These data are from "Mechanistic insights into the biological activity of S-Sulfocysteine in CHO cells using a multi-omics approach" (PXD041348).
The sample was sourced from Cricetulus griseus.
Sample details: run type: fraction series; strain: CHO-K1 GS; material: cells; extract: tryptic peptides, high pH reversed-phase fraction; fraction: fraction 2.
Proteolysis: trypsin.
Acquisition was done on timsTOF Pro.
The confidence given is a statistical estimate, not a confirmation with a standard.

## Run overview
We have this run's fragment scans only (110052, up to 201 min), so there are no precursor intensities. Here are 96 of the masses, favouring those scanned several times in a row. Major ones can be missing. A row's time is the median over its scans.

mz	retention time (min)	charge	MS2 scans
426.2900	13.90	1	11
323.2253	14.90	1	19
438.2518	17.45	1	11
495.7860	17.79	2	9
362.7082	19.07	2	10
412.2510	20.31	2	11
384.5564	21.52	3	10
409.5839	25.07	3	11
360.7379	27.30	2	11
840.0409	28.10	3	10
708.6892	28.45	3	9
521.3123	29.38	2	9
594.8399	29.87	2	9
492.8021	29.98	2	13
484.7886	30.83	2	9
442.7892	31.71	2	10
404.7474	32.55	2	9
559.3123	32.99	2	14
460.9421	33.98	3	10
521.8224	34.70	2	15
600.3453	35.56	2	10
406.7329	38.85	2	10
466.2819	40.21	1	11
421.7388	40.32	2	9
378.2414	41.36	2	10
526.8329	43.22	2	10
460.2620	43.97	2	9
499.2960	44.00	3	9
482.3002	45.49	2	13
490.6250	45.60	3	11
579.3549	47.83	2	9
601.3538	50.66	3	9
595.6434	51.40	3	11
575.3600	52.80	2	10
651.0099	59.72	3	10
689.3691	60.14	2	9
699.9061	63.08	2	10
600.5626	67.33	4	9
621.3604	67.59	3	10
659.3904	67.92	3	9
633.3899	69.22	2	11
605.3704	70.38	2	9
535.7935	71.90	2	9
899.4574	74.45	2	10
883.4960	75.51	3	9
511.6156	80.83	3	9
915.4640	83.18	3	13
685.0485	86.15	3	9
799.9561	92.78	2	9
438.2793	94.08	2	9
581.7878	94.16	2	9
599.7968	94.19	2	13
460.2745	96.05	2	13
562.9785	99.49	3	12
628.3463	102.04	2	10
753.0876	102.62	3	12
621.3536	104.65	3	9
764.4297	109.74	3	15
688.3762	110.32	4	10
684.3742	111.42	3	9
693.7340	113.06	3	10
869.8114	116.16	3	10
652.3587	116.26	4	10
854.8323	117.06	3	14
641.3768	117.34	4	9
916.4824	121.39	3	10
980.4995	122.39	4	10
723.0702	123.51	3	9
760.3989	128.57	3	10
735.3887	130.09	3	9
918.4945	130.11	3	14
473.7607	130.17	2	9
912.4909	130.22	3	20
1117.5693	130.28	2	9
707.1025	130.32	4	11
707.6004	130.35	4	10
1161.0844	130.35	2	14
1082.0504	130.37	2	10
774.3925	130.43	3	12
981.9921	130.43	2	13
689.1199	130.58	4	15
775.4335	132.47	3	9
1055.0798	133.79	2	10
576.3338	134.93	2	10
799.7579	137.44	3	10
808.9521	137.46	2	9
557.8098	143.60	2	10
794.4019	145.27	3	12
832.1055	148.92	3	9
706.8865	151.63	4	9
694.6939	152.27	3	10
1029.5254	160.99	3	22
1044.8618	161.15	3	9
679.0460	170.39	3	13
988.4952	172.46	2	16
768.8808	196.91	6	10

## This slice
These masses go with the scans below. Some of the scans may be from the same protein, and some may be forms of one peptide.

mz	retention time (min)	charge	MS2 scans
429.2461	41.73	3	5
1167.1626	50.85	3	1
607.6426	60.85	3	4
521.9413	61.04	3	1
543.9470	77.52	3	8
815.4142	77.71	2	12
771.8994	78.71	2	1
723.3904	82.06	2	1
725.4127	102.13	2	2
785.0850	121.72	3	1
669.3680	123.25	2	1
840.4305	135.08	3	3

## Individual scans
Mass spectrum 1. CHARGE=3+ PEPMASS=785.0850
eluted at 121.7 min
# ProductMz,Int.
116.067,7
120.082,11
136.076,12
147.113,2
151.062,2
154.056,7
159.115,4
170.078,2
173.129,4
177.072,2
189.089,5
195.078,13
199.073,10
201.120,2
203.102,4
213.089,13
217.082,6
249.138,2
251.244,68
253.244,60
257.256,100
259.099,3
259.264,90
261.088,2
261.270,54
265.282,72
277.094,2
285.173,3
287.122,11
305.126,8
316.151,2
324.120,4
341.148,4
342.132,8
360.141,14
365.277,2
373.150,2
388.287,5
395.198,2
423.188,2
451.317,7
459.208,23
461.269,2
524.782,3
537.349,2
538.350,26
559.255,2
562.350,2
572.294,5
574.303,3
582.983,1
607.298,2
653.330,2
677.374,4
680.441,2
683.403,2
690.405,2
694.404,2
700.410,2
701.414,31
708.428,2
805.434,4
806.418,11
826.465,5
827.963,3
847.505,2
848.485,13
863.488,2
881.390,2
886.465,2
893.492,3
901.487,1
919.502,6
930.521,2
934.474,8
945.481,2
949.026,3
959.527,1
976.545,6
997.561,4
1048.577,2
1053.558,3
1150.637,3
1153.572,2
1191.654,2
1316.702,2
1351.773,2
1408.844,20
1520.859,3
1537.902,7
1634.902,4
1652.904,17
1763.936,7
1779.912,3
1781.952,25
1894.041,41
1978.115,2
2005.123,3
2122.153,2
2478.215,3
Peaks accounted for: y_1 +K(tmtpro) = 451.317 | y_2 +S = 538.350 | y_3 +Y = 701.414 | y_4 +F = 848.485 | y_5 +Q = 976.545 | y_6 +K(tmtpro) = 1408.844 | y_7 +E = 1537.902 | y_8 +D = 1652.904 | y_9 +E = 1781.952 | y_11^2 +VI = 997.561 | b_3 +(ac)-TSE = 360.141 | b_4 +V = 459.208 | b_5 +I = 572.294 | y_3-H2O = 683.403 | y_5-NH3 = 959.527 | y_7-NH3 = 1520.859 | y_8-H2O = 1634.902 | y_9-H2O = 1763.936 | y_12-NH3^2 = 1053.558 | b_2-H2O = 213.089 | b_3-H2O = 342.132 | a_2 = 203.102 | internal SEV = 316.151 | internal DEK(tmtpro) = 677.374 | internal DEK(tmtpro)Q = 805.434 | internal EDEK(tmtpro) = 806.418 | F immonium = 120.082 | Y immonium = 136.076
Best match: (ac)-TSEVIEDEK(tmtpro)QFYSK(tmtpro)
Posterior probability: 0.99
From: N-terminal Xaa-Pro-Lys N-methyltransferase 1 (Ntmt1, A0A9J7GBX8)

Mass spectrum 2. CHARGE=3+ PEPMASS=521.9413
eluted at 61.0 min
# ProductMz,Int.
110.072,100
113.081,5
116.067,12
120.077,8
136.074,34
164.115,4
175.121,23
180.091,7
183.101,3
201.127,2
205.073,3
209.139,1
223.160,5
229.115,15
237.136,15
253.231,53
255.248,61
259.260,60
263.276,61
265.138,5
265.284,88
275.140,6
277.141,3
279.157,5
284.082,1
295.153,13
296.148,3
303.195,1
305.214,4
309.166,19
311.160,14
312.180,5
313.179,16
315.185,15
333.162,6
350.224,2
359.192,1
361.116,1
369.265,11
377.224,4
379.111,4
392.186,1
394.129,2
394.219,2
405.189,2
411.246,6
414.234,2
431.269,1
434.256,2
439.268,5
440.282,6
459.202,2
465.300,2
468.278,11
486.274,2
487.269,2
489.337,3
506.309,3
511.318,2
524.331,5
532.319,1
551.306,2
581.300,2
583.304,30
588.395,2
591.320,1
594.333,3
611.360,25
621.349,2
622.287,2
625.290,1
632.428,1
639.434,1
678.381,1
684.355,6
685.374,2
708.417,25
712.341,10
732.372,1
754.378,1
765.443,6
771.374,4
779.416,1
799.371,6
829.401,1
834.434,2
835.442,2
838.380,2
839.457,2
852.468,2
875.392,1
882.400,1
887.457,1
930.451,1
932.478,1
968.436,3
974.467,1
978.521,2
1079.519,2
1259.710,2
Peaks accounted for: y_1 +R = 175.121 | y_2 +H = 312.180 | y_3 +V = 411.246 | y_4 +I = 524.331 | y_5 +S = 611.360 | y_6 +P = 708.417 | y_7 +G = 765.443 | y_8 +S = 852.468 | b_1 +(tmtpro)-Y = 468.278 | b_2 +D = 583.304 | b_3 +E = 712.341 | b_4 +S = 799.371 | y_2-NH3 = 295.153 | y_3-NH3 = 394.219 | y_5-NH3 = 594.333 | y_8-NH3 = 835.442 | y_10-NH3 = 1079.519 | b_5-H2O = 838.380 | a_1 = 440.282 | a_3 = 684.355 | H immonium = 110.072 | Y immonium = 136.074 | intact tag = 305.214
Best match: (tmtpro)-YDESGPSIVHR
Posterior probability: 0.99
From: Actin, cytoplasmic 1 (ACTB, P48975)

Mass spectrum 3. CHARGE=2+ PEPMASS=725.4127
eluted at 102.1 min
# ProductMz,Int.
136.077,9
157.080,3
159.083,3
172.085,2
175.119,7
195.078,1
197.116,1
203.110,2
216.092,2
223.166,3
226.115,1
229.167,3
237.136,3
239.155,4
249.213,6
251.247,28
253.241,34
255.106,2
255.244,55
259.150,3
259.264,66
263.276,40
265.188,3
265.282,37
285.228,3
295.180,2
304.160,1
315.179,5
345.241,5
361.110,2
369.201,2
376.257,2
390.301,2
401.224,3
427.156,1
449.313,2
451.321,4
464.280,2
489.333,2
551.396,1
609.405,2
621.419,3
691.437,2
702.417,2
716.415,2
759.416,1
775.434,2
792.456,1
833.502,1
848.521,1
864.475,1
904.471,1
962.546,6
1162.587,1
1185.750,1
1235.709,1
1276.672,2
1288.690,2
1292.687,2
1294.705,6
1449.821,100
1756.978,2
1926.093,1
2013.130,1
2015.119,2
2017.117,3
Peaks accounted for: y_1 +R = 175.119 | y_2 +E = 304.160 | b_6 = 833.502 | b_5-H2O = 702.417 | precursor-H2O^2 = 716.415 | precursor = 1449.821
Best match: (tmtpro)-SAGLSLLAEER
Posterior probability: 0.90
From: N-terminal Xaa-Pro-Lys N-methyltransferase 1 (Ntmt1, A0A9J7GBX8)

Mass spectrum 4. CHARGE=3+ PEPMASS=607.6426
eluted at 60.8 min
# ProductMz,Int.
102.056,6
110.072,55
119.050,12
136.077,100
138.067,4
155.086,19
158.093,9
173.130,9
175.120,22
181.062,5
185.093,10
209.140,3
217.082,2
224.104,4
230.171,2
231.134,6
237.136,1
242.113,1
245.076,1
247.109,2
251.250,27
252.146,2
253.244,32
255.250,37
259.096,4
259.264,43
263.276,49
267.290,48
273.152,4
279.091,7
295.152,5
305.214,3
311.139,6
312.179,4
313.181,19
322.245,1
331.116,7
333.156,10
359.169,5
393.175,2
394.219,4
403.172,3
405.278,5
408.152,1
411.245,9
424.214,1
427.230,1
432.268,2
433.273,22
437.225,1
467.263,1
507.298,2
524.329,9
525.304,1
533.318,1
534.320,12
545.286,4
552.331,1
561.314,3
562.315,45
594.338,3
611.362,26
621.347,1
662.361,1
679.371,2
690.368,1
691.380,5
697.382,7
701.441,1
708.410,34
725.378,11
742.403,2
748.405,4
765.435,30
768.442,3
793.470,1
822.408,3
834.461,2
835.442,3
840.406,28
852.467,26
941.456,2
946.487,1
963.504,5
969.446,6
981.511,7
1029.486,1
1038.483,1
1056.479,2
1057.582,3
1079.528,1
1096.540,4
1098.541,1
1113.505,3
Compared with scan 2, this peptide measures about 257.10 Da heavier. Shared peaks include that scan's y_1, y_2, y_3, y_4, y_5, y_6, y_7 and y_8. Shifted by that mass: scan 2's b_1 to 725.378 (b_3 here), b_2 to 840.406 (b_4 here), b_3 to 969.446 (b_5 here), b_4 to 1056.479 (b_6 here).
Peaks accounted for: y_1 +R = 175.120 | y_2 +H = 312.179 | y_3 +V = 411.245 | y_4 +I = 524.329 | y_5 +S = 611.362 | y_6 +P = 708.410 | y_7 +G = 765.435 | y_8 +S = 852.467 | y_9 +E = 981.511 | y_10 +D = 1096.540 | b_1 +(tmtpro)-Q = 433.273 | b_2 +E = 562.315 | b_3 +Y = 725.378 | b_4 +D = 840.406 | b_5 +E = 969.446 | b_6 +S = 1056.479 | b_7 +G = 1113.505 | y_1-NH3 = 158.093 | y_2-NH3 = 295.152 | y_3-NH3 = 394.219 | y_4-NH3 = 507.298 | y_5-NH3 = 594.338 | y_7-NH3 = 748.405 | y_8-H2O = 834.461 | y_8-NH3 = 835.442 | y_9-H2O = 963.504 | b_2-NH3 = 545.286 | a_1 = 405.278 | a_2 = 534.320 | a_3 = 697.382 | a_5 = 941.456 | internal PS = 185.093 | internal VH-CO = 209.140 | internal ES = 217.082 | internal SGP-H2O = 224.104 | internal VH = 237.136 | internal SGP = 242.113 | internal DE = 245.076 | E immonium = 102.056 | H immonium = 110.072 | Y immonium = 136.077 | intact tag = 305.214
Best match: (tmtpro)-QEYDESGPSIVHR
Posterior probability: 0.99
From: Actin, cytoplasmic 1 (ACTB, P48975)

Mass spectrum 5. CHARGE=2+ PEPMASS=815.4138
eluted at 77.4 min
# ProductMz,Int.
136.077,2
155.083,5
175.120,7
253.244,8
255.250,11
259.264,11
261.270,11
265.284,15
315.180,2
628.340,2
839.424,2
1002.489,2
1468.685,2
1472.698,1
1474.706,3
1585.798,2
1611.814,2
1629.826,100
Peaks accounted for: y_1 +R = 175.120 | y_6 = 628.340 | b_6 = 839.424 | b_7 +Y = 1002.489 | precursor = 1629.826 | Y immonium = 136.077
Best match: (tmtpro)-SGGTTMYPGIADR
Posterior probability: 0.90
From: Actin, cytoplasmic 1 (ACTB, P48975)

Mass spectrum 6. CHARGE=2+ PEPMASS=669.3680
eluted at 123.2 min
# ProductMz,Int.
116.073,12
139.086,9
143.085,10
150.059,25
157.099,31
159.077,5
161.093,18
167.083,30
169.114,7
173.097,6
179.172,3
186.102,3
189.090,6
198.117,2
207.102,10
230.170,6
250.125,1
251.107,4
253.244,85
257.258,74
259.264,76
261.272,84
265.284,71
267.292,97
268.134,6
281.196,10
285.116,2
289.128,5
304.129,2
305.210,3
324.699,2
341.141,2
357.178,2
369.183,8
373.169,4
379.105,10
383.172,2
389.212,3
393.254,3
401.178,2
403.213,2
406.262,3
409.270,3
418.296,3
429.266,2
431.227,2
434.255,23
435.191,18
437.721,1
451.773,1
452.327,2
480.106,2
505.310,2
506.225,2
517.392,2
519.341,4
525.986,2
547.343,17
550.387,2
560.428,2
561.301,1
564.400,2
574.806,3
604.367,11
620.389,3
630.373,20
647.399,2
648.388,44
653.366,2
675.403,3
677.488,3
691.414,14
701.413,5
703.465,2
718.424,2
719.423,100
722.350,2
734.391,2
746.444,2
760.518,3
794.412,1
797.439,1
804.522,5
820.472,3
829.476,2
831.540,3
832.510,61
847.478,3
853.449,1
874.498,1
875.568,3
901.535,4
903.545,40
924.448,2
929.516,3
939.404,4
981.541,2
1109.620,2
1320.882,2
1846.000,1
Peaks accounted for: y_1 +M = 150.059 | y_2 +T = 251.107 | y_4 +PS = 435.191 | y_5 +A = 506.225 | b_1 +(tmtpro)-E = 434.255 | b_2 +I = 547.343 | b_3 +T = 648.388 | b_4 +A = 719.423 | b_5 +L = 832.510 | b_6 +A = 903.545 | b_3-H2O = 630.373 | b_4-H2O = 701.413 | a_1 = 406.262 | a_2 = 519.341 | a_3 = 620.389 | internal APST = 357.178
Best match: (tmtpro)-EITALAPSTM
Posterior probability: 0.99
From: Actin, cytoplasmic 1 (ACTB, P48975)

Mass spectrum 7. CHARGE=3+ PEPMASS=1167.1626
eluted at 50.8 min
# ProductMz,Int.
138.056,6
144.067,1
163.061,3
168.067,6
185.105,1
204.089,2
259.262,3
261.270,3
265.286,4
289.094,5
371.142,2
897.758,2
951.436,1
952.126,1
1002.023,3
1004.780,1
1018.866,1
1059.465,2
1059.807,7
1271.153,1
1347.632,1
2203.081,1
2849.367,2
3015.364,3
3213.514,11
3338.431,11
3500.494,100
Peaks accounted for: no assignments
Best match: unidentified

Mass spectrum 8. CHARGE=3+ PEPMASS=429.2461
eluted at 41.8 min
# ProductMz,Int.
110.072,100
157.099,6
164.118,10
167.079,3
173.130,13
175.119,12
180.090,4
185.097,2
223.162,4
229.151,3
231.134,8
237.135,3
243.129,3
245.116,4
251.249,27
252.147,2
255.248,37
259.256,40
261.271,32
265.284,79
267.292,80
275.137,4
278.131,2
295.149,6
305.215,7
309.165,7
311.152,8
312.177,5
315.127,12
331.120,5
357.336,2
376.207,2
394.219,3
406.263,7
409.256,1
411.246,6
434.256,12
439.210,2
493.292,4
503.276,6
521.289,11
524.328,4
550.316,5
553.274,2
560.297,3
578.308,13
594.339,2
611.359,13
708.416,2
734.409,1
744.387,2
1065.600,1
Compared with scan 2, this peptide measures about 278.09 Da lighter. Shared peaks include scan 2's y_1, y_2, y_3, y_4, y_5 and y_6. Moved by the same mass: scan 2's b_3 to 434.256 (b_1 here), b_4 to 521.289 (b_2 here).
Peaks accounted for: y_1 +R = 175.119 | y_2 +H = 312.177 | y_3 +V = 411.246 | y_4 +I = 524.328 | y_5 +S = 611.359 | y_6 +P = 708.416 | b_1 +(tmtpro)-E = 434.256 | b_2 +S = 521.289 | b_3 +G = 578.308 | y_2-NH3 = 295.149 | y_3-NH3 = 394.219 | y_5-NH3 = 594.339 | b_2-H2O = 503.276 | b_3-H2O = 560.297 | b_5-H2O = 744.387 | a_1 = 406.263 | a_2 = 493.292 | a_3 = 550.316 | H immonium = 110.072 | intact tag = 305.215
Best match: (tmtpro)-ESGPSIVHR
Posterior probability: 0.99
From: Actin, cytoplasmic 1 (ACTB, P48975)

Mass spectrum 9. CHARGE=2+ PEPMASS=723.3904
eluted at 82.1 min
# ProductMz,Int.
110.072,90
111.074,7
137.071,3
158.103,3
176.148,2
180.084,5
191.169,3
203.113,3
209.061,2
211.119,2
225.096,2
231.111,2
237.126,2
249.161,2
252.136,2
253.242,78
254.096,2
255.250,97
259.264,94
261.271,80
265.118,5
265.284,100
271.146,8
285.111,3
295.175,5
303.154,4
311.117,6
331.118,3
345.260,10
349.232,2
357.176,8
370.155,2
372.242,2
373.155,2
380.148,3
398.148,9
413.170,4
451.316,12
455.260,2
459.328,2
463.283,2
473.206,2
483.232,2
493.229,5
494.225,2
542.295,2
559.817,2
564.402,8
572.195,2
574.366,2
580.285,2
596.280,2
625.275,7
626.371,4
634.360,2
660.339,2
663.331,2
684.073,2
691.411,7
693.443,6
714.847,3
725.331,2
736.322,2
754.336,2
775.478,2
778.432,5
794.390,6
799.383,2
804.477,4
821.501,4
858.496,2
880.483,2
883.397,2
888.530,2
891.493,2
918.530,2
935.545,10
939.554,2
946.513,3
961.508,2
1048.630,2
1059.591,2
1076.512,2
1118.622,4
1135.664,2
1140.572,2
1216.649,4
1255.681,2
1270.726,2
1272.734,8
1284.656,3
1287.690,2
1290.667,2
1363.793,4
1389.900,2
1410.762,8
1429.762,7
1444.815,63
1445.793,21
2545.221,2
Peaks accounted for: y_1 +K(tmtpro) = 451.316 | y_2 +I = 564.402 | y_3 +E = 693.443 | y_4 +Q = 821.501 | y_5 +N = 935.545 | y_6 +L = 1048.630 | y_7 +S = 1135.664 | y_8 +H = 1272.734 | b_2 +(ac)-MH = 311.117 | b_3 +S = 398.148 | b_5 +LN = 625.275 | y_4-NH3 = 804.477 | y_5-NH3 = 918.530 | y_7-NH3 = 1118.622 | y_7-NH3^2 = 559.817 | y_8-NH3 = 1255.681 | a_3 = 370.155 | H immonium = 110.072 | H immonium M+1 = 111.074
Best match: (ac)-MHSLNQEIK(tmtpro)
Posterior probability: 0.99
From: Dual specificity protein phosphatase 19 (Dusp19, G3H8H2)

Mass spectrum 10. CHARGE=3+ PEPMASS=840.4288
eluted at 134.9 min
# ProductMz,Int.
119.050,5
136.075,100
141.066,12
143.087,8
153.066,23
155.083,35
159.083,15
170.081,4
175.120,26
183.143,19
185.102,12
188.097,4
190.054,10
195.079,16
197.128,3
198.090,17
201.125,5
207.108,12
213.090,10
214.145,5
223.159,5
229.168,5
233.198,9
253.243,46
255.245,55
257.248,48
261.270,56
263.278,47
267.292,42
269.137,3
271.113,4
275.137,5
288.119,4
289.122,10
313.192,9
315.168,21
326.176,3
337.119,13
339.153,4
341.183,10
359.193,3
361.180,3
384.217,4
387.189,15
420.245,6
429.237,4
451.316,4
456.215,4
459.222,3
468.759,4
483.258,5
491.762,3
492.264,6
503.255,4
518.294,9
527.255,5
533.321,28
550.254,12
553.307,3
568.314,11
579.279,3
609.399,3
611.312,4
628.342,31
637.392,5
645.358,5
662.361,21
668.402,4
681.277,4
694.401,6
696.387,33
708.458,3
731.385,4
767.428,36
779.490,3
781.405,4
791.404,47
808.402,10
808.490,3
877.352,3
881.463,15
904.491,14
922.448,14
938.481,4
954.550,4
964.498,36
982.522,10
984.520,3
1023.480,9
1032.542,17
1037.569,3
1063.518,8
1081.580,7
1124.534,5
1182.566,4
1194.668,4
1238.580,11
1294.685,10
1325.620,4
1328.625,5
Peaks accounted for: y_1 +R = 175.120 | y_3 +AD = 361.180 | y_6 +PGI = 628.342 | y_7 +Y = 791.404 | y_8 +M = 922.448 | y_9 +T = 1023.480 | y_10 +T = 1124.534 | y_12 +GG = 1238.580 | y_13 +S = 1325.620 | b_1 +(tmtpro)-D = 420.245 | b_2 +L = 533.321 | b_3 +Y = 696.387 | b_4 +A = 767.428 | b_5 +N = 881.463 | b_6 +T = 982.522 | b_7 +V = 1081.580 | b_8 +L = 1194.668 | y_6-NH3 = 611.312 | b_6-H2O = 964.498 | a_3 = 668.402 | internal NTV = 315.168 | Y immonium = 136.075
Best match: (tmtpro)-DLYANTVLSGGTTMYPGIADR
Posterior probability: 0.99
From: Actin, cytoplasmic 1 (ACTB, P48975)

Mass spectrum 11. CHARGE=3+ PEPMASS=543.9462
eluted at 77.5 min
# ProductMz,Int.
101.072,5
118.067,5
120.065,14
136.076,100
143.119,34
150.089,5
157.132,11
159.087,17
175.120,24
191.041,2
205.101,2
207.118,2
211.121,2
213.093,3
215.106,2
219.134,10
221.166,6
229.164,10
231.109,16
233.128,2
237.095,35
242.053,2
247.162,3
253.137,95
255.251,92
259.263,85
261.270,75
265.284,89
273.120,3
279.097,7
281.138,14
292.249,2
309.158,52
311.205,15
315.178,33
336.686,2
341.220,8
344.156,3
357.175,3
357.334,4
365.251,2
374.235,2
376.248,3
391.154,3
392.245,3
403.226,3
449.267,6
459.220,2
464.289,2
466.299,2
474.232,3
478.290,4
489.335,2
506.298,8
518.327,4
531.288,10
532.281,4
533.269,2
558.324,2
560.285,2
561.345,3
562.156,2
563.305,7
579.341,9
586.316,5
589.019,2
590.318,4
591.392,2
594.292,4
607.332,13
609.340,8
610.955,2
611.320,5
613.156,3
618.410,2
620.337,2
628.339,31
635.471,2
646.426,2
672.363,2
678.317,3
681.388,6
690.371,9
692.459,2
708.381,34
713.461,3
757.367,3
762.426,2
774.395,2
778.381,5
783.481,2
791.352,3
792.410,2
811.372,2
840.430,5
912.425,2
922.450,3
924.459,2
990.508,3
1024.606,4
Relative to scan 10, this peptide measures about 889.45 Da lighter. Shared peaks include that scan's y_1, y_6 and y_8.
Peaks accounted for: y_1 +R = 175.120 | y_5 = 531.288 | y_6 +P = 628.339 | y_8 +MY = 922.450 | b_1 +(tmtpro)-S = 392.245 | b_2 +G = 449.267 | b_3 +G = 506.298 | b_4 +T = 607.332 | b_5 +T = 708.381 | y_2-NH3 = 273.120 | y_3-NH3 = 344.156 | y_6-NH3 = 611.320 | b_5-H2O = 690.371 | a_3 = 478.290 | a_4 = 579.341 | internal GIAD = 357.175 | Y immonium = 136.076
Best match: (tmtpro)-SGGTTMYPGIADR
Posterior probability: 0.99
From: Actin, cytoplasmic 1 (ACTB, P48975)

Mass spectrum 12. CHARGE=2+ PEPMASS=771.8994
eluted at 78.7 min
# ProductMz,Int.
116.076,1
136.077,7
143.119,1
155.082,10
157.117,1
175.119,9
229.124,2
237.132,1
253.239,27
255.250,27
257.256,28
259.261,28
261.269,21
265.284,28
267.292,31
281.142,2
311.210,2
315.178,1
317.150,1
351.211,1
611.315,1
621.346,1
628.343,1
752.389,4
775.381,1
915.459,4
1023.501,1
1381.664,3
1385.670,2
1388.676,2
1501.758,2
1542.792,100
Against scan 5, the neutral mass is about 87.03 Da lighter. The peaks in common include that scan's y_1 and y_6. Shifted by that mass: scan 5's b_6 to 752.389 (b_5 here), b_7 to 915.459 (b_6 here).
Peaks accounted for: y_1 +R = 175.119 | y_6 = 628.343 | y_9 +TMY = 1023.501 | b_4 = 621.346 | b_5 +M = 752.389 | b_6 +Y = 915.459 | y_6-NH3 = 611.315 | precursor = 1542.792 | Y immonium = 136.077
Best match: (tmtpro)-GGTTMYPGIADR
Posterior probability: 0.90
From: Actin, cytoplasmic 1 (ACTB, P48975)

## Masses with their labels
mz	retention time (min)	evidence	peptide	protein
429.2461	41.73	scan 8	(tmtpro)-ESGPSIVHR	ACTB
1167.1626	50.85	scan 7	unlabelled	-
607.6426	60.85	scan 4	(tmtpro)-QEYDESGPSIVHR	ACTB
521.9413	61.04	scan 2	(tmtpro)-YDESGPSIVHR	ACTB
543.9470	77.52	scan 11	(tmtpro)-SGGTTMYPGIADR	ACTB
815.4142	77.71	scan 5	(tmtpro)-SGGTTMYPGIADR	ACTB
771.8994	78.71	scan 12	(tmtpro)-GGTTMYPGIADR	ACTB
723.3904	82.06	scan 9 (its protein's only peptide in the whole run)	(ac)-MHSLNQEIK(tmtpro)	Dusp19 (rests on one peptide)
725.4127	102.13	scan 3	(tmtpro)-SAGLSLLAEER	Ntmt1
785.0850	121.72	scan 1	(ac)-TSEVIEDEK(tmtpro)QFYSK(tmtpro)	Ntmt1
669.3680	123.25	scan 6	(tmtpro)-EITALAPSTM	ACTB
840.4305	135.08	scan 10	(tmtpro)-DLYANTVLSGGTTMYPGIADR	ACTB

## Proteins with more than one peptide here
- Scans 1 and 3: 2 peptides of N-terminal Xaa-Pro-Lys N-methyltransferase 1 (Ntmt1, A0A9J7GBX8). These scans cover residues 23-36 and 217-227 of its 244 residues.
- Scans 2, 4, 5, 6, 8, 10, 11 and 12: 7 peptides of Actin, cytoplasmic 1 (ACTB, P48975). These scans cover residues 292-312, 316-325 and 360-372 of its 375 residues.